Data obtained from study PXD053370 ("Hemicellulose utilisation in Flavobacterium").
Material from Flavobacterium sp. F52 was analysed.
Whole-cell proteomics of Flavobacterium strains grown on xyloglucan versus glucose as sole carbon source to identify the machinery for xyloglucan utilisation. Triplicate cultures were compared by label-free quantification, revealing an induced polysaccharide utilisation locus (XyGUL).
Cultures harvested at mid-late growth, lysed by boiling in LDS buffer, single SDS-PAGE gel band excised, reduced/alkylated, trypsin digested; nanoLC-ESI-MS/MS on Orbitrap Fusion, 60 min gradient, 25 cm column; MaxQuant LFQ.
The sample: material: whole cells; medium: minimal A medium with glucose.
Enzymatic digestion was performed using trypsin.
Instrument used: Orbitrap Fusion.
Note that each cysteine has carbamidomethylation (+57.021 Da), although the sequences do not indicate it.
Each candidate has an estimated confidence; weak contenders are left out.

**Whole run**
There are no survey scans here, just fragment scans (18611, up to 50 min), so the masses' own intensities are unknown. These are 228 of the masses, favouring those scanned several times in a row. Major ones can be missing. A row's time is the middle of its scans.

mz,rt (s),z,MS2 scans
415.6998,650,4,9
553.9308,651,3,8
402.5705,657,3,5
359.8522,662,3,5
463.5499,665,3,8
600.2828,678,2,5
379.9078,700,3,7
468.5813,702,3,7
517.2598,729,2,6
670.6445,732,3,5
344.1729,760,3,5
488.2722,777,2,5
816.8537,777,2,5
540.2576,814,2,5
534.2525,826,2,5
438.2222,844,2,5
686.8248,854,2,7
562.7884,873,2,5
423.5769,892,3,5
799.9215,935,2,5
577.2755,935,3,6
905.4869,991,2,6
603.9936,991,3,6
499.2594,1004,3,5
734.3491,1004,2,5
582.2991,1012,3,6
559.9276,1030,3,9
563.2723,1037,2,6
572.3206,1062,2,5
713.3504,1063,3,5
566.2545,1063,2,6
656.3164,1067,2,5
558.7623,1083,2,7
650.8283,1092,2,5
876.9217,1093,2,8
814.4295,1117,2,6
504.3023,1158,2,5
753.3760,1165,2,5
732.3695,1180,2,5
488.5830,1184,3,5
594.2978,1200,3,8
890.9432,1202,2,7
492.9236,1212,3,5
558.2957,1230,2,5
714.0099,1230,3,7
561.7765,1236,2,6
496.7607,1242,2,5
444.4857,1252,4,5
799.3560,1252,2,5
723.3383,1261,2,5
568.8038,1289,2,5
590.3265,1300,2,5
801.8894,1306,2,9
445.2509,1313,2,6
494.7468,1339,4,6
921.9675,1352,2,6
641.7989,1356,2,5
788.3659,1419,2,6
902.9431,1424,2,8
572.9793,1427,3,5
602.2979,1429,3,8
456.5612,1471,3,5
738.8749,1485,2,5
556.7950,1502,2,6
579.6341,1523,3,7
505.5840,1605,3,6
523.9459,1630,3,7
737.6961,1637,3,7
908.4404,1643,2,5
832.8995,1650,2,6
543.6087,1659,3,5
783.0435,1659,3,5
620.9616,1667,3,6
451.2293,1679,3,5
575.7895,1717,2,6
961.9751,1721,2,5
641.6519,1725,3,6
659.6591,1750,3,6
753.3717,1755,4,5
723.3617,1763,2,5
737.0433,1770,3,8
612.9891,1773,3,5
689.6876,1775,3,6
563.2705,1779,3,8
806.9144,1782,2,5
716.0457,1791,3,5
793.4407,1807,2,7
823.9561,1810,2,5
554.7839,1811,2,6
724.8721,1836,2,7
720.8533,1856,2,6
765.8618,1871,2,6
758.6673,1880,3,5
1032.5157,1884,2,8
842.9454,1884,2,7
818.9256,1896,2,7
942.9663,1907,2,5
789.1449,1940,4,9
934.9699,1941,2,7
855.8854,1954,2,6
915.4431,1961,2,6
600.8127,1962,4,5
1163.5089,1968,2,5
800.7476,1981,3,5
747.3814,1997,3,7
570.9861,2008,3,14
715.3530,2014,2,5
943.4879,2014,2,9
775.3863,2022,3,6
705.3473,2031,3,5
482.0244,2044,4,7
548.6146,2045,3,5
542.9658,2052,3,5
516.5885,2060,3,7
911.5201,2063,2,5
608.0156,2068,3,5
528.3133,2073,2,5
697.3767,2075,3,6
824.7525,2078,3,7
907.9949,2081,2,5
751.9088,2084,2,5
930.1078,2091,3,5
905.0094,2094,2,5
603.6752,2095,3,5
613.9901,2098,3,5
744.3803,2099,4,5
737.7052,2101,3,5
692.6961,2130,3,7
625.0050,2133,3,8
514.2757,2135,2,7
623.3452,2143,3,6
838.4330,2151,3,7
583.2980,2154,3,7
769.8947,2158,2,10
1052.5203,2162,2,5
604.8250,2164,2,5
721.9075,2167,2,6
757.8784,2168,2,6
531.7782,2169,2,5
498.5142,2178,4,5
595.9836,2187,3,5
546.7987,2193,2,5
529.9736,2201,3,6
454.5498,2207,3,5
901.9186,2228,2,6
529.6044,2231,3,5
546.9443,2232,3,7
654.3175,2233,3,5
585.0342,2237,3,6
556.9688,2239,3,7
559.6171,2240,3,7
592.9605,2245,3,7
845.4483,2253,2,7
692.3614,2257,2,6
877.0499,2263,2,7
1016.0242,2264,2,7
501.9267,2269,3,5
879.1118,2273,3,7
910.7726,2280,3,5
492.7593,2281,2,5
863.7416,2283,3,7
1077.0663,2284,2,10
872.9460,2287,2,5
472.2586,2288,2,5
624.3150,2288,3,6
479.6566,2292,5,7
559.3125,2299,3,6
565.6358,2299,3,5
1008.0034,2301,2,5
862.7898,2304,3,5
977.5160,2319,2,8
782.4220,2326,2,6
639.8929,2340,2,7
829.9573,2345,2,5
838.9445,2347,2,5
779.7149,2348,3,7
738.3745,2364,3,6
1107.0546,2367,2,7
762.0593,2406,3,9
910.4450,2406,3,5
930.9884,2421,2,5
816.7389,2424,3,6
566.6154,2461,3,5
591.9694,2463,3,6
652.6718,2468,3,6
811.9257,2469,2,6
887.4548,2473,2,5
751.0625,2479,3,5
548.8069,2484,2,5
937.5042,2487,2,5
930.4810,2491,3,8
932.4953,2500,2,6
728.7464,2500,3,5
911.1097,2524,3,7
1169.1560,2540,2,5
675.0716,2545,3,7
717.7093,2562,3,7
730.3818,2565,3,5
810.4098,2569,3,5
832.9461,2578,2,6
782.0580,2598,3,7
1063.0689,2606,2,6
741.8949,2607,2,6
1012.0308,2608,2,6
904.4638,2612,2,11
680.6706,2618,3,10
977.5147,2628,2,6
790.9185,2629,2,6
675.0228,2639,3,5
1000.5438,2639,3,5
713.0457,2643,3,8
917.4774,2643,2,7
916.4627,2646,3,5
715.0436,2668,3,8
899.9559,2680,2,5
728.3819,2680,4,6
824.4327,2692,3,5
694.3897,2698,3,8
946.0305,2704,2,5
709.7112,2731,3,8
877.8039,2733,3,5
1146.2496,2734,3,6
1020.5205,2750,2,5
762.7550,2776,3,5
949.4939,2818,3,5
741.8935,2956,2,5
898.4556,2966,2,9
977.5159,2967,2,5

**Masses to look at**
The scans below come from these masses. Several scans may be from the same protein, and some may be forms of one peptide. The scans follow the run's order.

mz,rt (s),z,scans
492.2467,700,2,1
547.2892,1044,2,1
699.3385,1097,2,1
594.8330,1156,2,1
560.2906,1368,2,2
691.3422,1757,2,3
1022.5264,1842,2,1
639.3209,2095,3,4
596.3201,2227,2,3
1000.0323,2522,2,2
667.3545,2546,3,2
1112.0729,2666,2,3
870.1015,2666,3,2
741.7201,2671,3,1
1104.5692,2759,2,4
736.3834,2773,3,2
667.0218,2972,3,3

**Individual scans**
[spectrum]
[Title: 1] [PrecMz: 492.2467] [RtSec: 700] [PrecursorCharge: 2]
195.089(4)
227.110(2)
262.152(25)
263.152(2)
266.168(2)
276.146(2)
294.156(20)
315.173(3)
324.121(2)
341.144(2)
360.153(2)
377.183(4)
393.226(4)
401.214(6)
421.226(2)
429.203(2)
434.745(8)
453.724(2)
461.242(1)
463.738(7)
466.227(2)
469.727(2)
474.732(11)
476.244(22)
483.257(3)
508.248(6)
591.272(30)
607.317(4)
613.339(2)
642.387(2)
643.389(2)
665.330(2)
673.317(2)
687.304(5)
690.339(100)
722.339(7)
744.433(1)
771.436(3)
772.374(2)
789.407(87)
Suggested sequence: GHVVDVDSR (confidence 99%)
Peak labels:
- y2, 262.152
- y3, 377.183
- y4, 476.244
- y5, 591.272
- y6, 690.339
- y7, 789.407
- y8++, 463.738
- b2, 195.089
- b3, 294.156
- b4, 393.226
- b5, 508.248
- b6, 607.317
- b7, 722.339
- y3-NH3, 360.153
- y6-NH3, 673.317
- y7-NH3, 772.374
- b3-H2O, 276.146

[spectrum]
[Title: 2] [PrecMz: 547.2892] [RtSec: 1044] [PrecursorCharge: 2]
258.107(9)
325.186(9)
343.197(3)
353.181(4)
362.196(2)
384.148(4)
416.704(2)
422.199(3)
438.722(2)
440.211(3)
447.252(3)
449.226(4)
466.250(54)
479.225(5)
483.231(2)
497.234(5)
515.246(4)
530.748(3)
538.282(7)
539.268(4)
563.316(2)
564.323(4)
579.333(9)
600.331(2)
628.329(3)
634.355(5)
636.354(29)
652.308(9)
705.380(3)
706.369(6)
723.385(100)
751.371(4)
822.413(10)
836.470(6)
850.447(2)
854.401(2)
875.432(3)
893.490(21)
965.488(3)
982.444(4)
Suggested sequence: EAGISGLPGHR (confidence 99%)
Peak labels:
- y4, 466.250
- y5, 579.333
- y6, 636.354
- y7, 723.385
- y7++, 362.196
- y8, 836.470
- y9, 893.490
- y9++, 447.252
- b3, 258.107
- b6, 515.246
- b7, 628.329
- y4-NH3, 449.226
- y7-H2O, 705.380
- b4-H2O, 353.181
- b5-H2O, 440.211
- b6-H2O, 497.234
- a7, 600.331
- prec-H2O++, 538.282
- int GLPG, 325.186
Probable second peptide in the scan: ICAVGTTSMR (2+), giving y6 652.308, y7 751.371, y8 822.413, y9 982.444

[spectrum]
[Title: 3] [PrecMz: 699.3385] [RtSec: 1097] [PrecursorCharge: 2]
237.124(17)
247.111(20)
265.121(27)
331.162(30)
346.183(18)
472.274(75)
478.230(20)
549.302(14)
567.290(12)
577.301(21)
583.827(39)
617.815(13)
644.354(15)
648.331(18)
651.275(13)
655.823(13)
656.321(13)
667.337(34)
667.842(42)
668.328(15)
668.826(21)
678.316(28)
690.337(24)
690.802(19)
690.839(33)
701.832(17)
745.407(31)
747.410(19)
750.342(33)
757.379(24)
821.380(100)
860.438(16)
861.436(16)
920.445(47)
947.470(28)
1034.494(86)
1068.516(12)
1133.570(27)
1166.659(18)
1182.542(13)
Suggested sequence: SKDFVAVM[Oxidation]EEAR (confidence 99%)
Peak labels:
- y5, 651.275
- y6, 750.342
- y7, 821.380
- y8, 920.445
- y10, 1182.542
- y11++, 655.823
- b3, 331.162
- b4, 478.230
- b5, 577.301
- b6, 648.331
- b7, 747.410
- y7-CH4SO, 757.379
- a5, 549.302
- prec-CH4SO++, 667.337
- prec-H2O++, 690.337
- prec-NH3++, 690.839
- y11++ isotope, 656.321
- prec-CH4SO++ isotope, 667.842

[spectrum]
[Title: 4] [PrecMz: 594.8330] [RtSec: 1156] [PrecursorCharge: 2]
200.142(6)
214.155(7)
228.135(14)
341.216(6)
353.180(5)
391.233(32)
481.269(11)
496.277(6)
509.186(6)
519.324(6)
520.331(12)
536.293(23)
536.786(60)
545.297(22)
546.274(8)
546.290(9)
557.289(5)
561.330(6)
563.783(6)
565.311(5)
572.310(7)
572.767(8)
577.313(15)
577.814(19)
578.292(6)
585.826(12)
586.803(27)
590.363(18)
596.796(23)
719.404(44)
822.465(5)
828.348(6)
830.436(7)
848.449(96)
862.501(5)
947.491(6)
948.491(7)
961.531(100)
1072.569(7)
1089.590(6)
Suggested sequence: VQIEEAKPFK (confidence 99%)
Peak labels:
- y3, 391.233
- y4, 519.324
- y5, 590.363
- y6, 719.404
- y7, 848.449
- y8, 961.531
- y8++, 481.269
- y9, 1089.590
- y9++, 545.297
- b2, 228.135
- b3, 341.216
- y7-H2O, 830.436
- y9-NH3, 1072.569
- y9-H2O++, 536.293
- y9-NH3++, 536.786
- prec-H2O++, 585.826

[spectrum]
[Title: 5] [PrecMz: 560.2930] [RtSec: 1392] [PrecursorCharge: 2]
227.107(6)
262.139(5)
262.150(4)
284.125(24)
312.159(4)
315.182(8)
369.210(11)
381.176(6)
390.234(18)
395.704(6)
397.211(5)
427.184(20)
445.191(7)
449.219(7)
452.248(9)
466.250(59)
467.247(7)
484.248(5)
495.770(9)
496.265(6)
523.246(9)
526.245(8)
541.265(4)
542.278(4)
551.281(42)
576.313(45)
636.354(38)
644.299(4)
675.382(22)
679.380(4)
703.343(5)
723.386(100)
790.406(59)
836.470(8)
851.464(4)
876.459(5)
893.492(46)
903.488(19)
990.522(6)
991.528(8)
Compared with scan 2, the neutral mass is about 26.01 Da heavier. Shared peaks include that scan's y4, y6, y7, y8 and y9. Shifted by that mass: scan 2's b6 to 541.265.
Suggested sequence: [Delta:H(2)C(2)]-EAGISGLPGHR (confidence 65%); anything else (confidence 35%)
Peak labels:
- y4, 466.250
- y6, 636.354
- y7, 723.386
- y8, 836.470
- y9, 893.492
- b2, 227.107
- b3, 284.125
- b4, 397.211
- b5, 484.248
- b6, 541.265
- y4-NH3, 449.219
- y9-NH3, 876.459
- b6-H2O, 523.246
- b9-H2O, 790.406
- a4, 369.210

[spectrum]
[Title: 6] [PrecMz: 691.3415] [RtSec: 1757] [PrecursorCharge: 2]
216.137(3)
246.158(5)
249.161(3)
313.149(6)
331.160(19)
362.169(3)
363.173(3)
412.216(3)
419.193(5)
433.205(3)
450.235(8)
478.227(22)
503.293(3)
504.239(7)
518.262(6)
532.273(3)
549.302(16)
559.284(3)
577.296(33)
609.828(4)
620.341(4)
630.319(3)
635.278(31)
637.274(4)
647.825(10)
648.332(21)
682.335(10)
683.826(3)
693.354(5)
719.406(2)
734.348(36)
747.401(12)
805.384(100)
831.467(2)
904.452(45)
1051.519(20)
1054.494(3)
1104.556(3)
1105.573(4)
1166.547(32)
Compared with scan 3, the neutral mass is about 15.99 Da lighter. Recurring here: that scan's b3, b4, b5, b6 and b7. Moved by the same mass: that scan's y5 to 635.278, y6 to 734.348, y7 to 805.384, y8 to 904.452, y10 to 1166.547.
Suggested sequence: SKDFVAVMEEAR (confidence 99%)
Peak labels:
- y2, 246.158
- y4, 504.239
- y5, 635.278
- y6, 734.348
- y7, 805.384
- y8, 904.452
- y9, 1051.519
- y10, 1166.547
- y11++, 647.825
- b3, 331.160
- b4, 478.227
- b5, 577.296
- b6, 648.332
- b7, 747.401
- b3-H2O, 313.149
- b5-H2O, 559.284
- b6-H2O, 630.319
- a4, 450.235
- a5, 549.302
- a6, 620.341
- a7, 719.406
- prec-H2O++, 682.335
- int DFV, 362.169
- int DFVA, 433.205

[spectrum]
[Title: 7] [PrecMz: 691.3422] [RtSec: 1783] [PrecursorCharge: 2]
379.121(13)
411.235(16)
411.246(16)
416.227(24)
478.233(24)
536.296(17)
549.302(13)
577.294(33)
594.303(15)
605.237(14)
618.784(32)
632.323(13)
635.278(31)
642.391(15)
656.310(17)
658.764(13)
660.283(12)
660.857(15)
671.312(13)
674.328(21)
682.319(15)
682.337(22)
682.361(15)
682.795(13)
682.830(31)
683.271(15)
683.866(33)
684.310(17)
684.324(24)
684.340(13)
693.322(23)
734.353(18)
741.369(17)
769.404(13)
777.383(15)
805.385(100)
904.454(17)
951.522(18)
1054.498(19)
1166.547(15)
The same precursor as scan 6 and at about the same time. Recurring here: scan 6's b4, b5, y5, y6, y7, y8 and y10.
Suggested sequence: SKDFVAVMEEAR (confidence 90%)
Peak labels:
- y5, 635.278
- y6, 734.353
- y7, 805.385
- y8, 904.454
- y10, 1166.547
- b4, 478.233
- b5, 577.294
- a5, 549.302
- prec-H2O++, 682.337
- prec-NH3++, 682.830

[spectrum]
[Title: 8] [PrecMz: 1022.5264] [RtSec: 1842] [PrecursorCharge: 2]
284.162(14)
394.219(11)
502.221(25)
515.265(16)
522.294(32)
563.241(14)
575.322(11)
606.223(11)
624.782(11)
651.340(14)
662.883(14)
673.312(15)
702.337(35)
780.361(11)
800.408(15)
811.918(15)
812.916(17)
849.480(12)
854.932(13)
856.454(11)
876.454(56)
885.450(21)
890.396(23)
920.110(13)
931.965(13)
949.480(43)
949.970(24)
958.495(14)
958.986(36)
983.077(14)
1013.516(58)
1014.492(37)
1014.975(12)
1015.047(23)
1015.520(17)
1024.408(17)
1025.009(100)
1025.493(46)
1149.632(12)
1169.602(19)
Suggested sequence: KHNYSAGPSILPQEVFEK (confidence 90%)
Peak labels:
- y4, 522.294
- y5, 651.340
- y7, 876.454
- y17++, 958.495
- b17++, 949.480
- y17-NH3++, 949.970
- prec-H2O++, 1013.516

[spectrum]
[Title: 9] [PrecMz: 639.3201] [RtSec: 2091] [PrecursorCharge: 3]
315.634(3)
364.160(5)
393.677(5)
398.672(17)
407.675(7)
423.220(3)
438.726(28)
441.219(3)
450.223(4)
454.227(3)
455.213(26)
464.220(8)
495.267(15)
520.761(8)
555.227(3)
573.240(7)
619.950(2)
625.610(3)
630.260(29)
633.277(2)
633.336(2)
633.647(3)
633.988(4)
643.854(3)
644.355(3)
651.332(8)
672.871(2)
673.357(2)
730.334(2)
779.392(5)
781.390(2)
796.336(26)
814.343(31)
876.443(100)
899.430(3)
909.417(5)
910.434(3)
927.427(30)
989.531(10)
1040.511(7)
Suggested sequence: HNYSAGPSILPQEVFEK (confidence 99%)
Peak labels:
- y3, 423.220
- y5, 651.332
- y6, 779.392
- y7, 876.443
- y7++, 438.726
- y8, 989.531
- y8++, 495.267
- y11++, 643.854
- b5, 573.240
- b6, 630.260
- b6++, 315.634
- b7++, 364.160
- b8, 814.343
- b8++, 407.675
- b9, 927.427
- b9++, 464.220
- b10, 1040.511
- b10++, 520.761
- b5-H2O, 555.227
- b8-H2O, 796.336
- b8-H2O++, 398.672
- b9-H2O, 909.417
- b9-H2O++, 455.213
- a9, 899.430
- prec-NH3+++, 633.647
- int PQEV, 454.227
- int PQEVFE, 730.334
- y11++ isotope, 644.355

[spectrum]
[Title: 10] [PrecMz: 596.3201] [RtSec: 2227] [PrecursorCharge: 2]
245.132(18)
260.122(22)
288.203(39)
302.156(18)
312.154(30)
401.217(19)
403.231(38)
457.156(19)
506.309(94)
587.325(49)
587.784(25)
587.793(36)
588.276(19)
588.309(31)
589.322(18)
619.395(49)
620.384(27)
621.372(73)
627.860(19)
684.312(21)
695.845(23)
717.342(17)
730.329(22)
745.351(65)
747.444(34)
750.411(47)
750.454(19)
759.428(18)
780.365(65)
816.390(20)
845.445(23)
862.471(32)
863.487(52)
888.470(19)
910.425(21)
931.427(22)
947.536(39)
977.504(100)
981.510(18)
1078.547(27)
Suggested sequence: LTDDQIFALR (confidence 99%)
Peak labels:
- y2, 288.203
- y4, 506.309
- y5, 619.395
- y6, 747.444
- y7, 862.471
- y8, 977.504
- y9, 1078.547
- y7-NH3, 845.445
- b3-H2O, 312.154
- b7-NH3, 816.390
- prec-H2O++, 587.325

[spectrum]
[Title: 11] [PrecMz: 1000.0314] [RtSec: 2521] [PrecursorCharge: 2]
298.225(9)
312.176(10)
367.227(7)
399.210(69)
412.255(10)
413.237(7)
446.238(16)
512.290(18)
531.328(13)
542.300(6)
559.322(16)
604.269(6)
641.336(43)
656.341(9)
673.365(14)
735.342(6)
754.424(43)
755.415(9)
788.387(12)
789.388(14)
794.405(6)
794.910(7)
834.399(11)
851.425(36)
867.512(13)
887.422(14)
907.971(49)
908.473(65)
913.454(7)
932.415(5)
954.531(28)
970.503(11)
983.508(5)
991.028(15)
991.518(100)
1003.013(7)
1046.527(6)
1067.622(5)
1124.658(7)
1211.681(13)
Suggested sequence: AILNFNDSGLSILEISHR (confidence 99%)
Peak labels:
- y2, 312.176
- y3, 399.210
- y4, 512.290
- y5, 641.336
- y6, 754.424
- y7, 867.512
- y8, 954.531
- y9, 1067.622
- y10, 1124.658
- y11, 1211.681
- y14++, 794.405
- y15++, 851.425
- y16++, 907.971
- b4, 412.255
- b5, 559.322
- b6, 673.365
- b7, 788.387
- b5-NH3, 542.300
- b6-NH3, 656.341
- a5, 531.328
- prec-H2O++, 991.028
- prec-NH3++, 991.518
- y14++ isotope, 794.910
- y16++ isotope, 908.473

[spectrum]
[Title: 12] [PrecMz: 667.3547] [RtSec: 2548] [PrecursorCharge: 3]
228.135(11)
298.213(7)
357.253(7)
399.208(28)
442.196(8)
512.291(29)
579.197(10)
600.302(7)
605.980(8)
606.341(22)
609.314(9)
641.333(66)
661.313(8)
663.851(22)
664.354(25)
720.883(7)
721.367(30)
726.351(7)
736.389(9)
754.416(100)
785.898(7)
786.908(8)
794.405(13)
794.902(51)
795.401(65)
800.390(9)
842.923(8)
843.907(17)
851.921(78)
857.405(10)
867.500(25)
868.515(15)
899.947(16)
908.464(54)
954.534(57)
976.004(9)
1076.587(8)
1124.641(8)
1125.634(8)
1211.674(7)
Against scan 11, the neutral mass is about 0.99 Da heavier. Recurring here: scan 11's y3, y4, y5, y6, y7, y8, y10 and y11. Shifted by that mass, divided by the ion's charge: scan 11's y14++ to 794.902, y15++ to 851.921, y16++ to 908.464.
Suggested sequence: AILNFN[Deamidated]DSGLSILEISHR (confidence 90%); AILN[Deamidated]FNDSGLSILEISHR (confidence 5%)
Peak labels, taking the likeliest candidate:
- y3, 399.208
- y4, 512.291
- y5, 641.333
- y6, 754.416
- y7, 867.500
- y8, 954.534
- y10, 1124.641
- y11, 1211.674
- y11++, 606.341
- y12++, 663.851
- y13++, 721.367
- y14++, 794.902
- y15++, 851.921
- y16++, 908.464
- y16+++, 605.980
- b3, 298.213
- y14-H2O++, 785.898
- y15-H2O++, 842.923
- y16-NH3++, 899.947
- int LN, 228.135
- y12++ isotope, 664.354
- y14++ isotope, 795.401
- y10 isotope, 1125.634

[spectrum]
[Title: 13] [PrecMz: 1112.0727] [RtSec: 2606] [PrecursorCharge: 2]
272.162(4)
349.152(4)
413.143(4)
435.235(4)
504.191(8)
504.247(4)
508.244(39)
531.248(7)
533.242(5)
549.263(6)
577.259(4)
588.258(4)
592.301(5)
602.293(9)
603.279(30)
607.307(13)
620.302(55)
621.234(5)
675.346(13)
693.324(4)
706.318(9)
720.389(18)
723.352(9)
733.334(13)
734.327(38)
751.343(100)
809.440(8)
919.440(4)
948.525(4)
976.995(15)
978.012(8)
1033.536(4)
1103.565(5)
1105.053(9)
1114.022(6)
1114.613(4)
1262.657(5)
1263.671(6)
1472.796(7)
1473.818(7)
Suggested sequence: ASIYNAMPIESVQVLVDVM[Oxidation]K (confidence 90%)
Peak labels:
- y4, 508.244
- y5, 607.307
- y6, 720.389
- y11, 1262.657
- y13, 1472.796
- b3, 272.162
- b5, 549.263
- b6, 620.302
- b7, 751.343
- b5-H2O, 531.248
- b6-H2O, 602.293
- b6-NH3, 603.279
- b7-H2O, 733.334
- prec-NH3++, 1103.565
- y11 isotope, 1263.671

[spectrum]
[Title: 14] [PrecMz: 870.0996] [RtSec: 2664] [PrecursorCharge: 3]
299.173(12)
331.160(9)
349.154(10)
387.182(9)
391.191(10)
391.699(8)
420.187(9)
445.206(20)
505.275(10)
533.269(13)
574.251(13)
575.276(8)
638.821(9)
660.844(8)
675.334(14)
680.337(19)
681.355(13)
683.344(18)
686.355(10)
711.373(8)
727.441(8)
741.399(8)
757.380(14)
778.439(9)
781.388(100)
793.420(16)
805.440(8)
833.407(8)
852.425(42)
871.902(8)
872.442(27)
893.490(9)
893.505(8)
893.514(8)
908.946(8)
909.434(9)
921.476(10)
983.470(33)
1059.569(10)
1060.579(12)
Suggested sequence: GYQALFLQGGASTAFLMAPYNLM[Oxidation]K (confidence 90%)
Peak labels:
- y6, 781.388
- y7, 852.425
- y8, 983.470
- b4, 420.187
- b5, 533.269
- b6, 680.337
- b7, 793.420
- b8, 921.476
- a5, 505.275
- a8, 893.490
- int ASTA, 331.160

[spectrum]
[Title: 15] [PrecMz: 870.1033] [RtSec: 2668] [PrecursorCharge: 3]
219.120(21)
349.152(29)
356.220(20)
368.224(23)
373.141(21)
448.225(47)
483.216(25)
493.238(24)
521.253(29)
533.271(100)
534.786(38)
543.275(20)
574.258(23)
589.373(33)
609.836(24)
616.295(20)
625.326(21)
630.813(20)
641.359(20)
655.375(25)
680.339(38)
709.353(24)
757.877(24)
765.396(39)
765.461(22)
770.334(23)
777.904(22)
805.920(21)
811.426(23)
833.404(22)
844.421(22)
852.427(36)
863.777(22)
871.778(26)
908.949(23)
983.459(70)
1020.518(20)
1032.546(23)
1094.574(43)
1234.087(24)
The same precursor as scan 14 and at about the same time. A modification may sit on another residue here, which would move the fragments between the two sites. Recurring here: scan 14's b5, b6 and y8.
Suggested sequence: GYQALFLQGGASTAFLM[Oxidation]APYNLMK (confidence 60%); GYQALFLQGGASTAFLMAPYNLM[Oxidation]K (confidence 30%)
Peak labels, taking the likeliest candidate:
- y6, 765.396
- y8, 983.459
- y16++, 844.421
- b3, 349.152
- b5, 533.271
- b6, 680.339

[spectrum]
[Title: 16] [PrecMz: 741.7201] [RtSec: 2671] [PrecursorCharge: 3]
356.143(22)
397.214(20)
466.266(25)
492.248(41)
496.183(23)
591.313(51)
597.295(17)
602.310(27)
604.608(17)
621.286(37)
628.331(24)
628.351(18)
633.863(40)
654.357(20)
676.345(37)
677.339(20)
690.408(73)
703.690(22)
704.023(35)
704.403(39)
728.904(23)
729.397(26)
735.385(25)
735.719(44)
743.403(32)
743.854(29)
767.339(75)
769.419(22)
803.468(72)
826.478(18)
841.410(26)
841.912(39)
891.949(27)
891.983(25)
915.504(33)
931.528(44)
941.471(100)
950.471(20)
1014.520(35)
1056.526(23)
Suggested sequence: ASIYNAM[Oxidation]PIESVQVLVDVMK (confidence 90%)
Peak labels:
- y4, 492.248
- y5, 591.313
- y6, 704.403
- y7, 803.468
- y8, 931.528
- y8++, 466.266
- y13++, 728.904
- b7, 767.339
- prec-H2O+++, 735.719
- int YNAM[Oxidation], 496.183

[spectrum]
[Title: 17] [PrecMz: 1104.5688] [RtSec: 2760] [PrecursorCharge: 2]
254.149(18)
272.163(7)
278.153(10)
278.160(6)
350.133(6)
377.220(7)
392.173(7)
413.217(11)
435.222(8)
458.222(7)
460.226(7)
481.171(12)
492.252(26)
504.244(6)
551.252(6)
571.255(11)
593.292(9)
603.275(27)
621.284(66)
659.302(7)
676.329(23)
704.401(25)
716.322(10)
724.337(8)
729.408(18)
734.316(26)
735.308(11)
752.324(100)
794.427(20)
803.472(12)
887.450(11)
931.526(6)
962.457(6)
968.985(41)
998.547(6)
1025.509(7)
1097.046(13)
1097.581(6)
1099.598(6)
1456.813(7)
Compared with scan 16, the neutral mass is about 15.02 Da lighter. Shared peaks include scan 16's y4, y6, y7 and y8. Shifted by that mass: scan 16's b7 to 752.324.
Suggested sequence: ASIYN[Deamidated]AMPIESVQVLVDVMK (confidence 98%)
Peak labels:
- y2, 278.153
- y3, 377.220
- y4, 492.252
- y6, 704.401
- y7, 803.472
- y8, 931.526
- y13, 1456.813
- y14++, 794.427
- y16++, 887.450
- y17++, 968.985
- b3, 272.163
- b4, 435.222
- b6, 621.284
- b7, 752.324
- b9, 962.457
- y10-H2O, 1099.598
- b3-H2O, 254.149
- b6-H2O, 603.275
- b7-H2O, 734.316
- b7-NH3, 735.308
- a6, 593.292
- a7, 724.337
- int YN[Deamidated]A, 350.133
- int AMPI, 413.217
- int YN[Deamidated]AM, 481.171

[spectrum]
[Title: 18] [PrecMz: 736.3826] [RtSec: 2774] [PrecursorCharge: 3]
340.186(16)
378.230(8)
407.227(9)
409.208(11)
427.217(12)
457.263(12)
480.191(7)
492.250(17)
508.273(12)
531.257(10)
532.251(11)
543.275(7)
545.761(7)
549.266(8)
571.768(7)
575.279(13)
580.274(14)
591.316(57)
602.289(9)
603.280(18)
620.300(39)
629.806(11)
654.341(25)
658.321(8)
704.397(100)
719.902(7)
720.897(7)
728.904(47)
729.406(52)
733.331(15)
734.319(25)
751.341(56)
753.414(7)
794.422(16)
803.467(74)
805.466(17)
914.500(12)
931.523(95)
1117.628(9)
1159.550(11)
Against scan 17, the neutral mass is about 1.00 Da lighter. The peaks in common include scan 17's y4, y6, y7, y8 and y14++. Shifted by that mass: scan 17's b6 to 620.300, b7 to 751.341.
Suggested sequence: ASIYNAMPIESVQVLVDVMK (confidence 90%)
Peak labels:
- y4, 492.250
- y5, 591.316
- y6, 704.397
- y7, 803.467
- y8, 931.523
- y10, 1117.628
- y13++, 728.904
- y14++, 794.422
- b5, 549.266
- b6, 620.300
- b7, 751.341
- y8-NH3, 914.500
- y8-H2O++, 457.263
- y13-H2O++, 719.902
- b5-H2O, 531.257
- b6-H2O, 602.289
- b6-NH3, 603.280
- b7-H2O, 733.331
- b7-NH3, 734.319
- b11-H2O, 1159.550
- int PIE, 340.186
- int PIES, 427.217
- int YNAM, 480.191
- int PIESVQ, 654.341
- y13++ isotope, 729.406

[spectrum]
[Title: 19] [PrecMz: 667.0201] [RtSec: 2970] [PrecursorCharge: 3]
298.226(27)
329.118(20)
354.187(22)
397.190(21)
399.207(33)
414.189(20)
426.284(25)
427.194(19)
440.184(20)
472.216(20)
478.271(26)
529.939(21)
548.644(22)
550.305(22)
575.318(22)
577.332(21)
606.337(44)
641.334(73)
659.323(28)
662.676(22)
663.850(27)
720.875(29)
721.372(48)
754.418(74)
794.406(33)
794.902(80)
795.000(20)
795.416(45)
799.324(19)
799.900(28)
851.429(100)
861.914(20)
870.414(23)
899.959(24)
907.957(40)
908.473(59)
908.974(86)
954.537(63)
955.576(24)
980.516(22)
The same neutral mass as scan 11, at another charge, but 7 min later. Recurring here: scan 11's y3, y5, y6, y8, y14++ and y15++.
Suggested sequence: AILNFNDSGLSILEISHR (confidence 99%)
Peak labels:
- y3, 399.207
- y5, 641.334
- y6, 754.418
- y8, 954.537
- y11++, 606.337
- y12++, 663.850
- y13++, 720.875
- y14++, 794.406
- y15++, 851.429
- y13++ isotope, 721.372

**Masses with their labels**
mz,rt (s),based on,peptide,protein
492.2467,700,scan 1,GHVVDVDSR,Redox protein (A0AAC9D042)
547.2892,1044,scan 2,EAGISGLPGHR,a variant or close relative of serC
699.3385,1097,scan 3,SKDFVAVM[Oxidation]EEAR,serC
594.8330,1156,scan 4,VQIEEAKPFK,Redox protein (A0AAC9D042)
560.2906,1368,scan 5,[Delta:H(2)C(2)]-EAGISGLPGHR (uncertain),"a variant or close relative of serC, if the peptide is right"
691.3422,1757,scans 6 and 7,SKDFVAVMEEAR,serC
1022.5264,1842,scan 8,KHNYSAGPSILPQEVFEK,serC
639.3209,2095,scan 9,HNYSAGPSILPQEVFEK,serC
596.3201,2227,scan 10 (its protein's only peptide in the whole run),LTDDQIFALR,Uncharacterized protein (A0A444VXD0) (rests on one peptide)
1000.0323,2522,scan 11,AILNFNDSGLSILEISHR,serC
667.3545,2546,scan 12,AILNFN[Deamidated]DSGLSILEISHR (site uncertain),serC
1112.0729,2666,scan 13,ASIYNAMPIESVQVLVDVM[Oxidation]K,serC
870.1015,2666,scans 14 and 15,GYQALFLQGGASTAFLMAPYNLM[Oxidation]K,serC
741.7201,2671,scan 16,ASIYNAM[Oxidation]PIESVQVLVDVMK,serC
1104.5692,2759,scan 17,ASIYN[Deamidated]AMPIESVQVLVDVMK,serC
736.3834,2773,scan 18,ASIYNAMPIESVQVLVDVMK,serC
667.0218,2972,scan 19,AILNFNDSGLSILEISHR,serC

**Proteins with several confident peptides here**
- Scans 1 and 4: 2 peptides of Redox protein (BB050_01123, A0AAC9D042, Flavobacterium anhuiense). These scans cover residues 21-29 and 80-89 of its 141 residues.
- Scans 2, 3, 6, 7, 8, 9, 11, 12, 13, 14, 15, 16, 17, 18 and 19: 7 peptides of Phosphoserine aminotransferase (serC, A0A444VUA8, Flavobacterium anhuiense) or of its close relatives. Scan 5 may belong here too.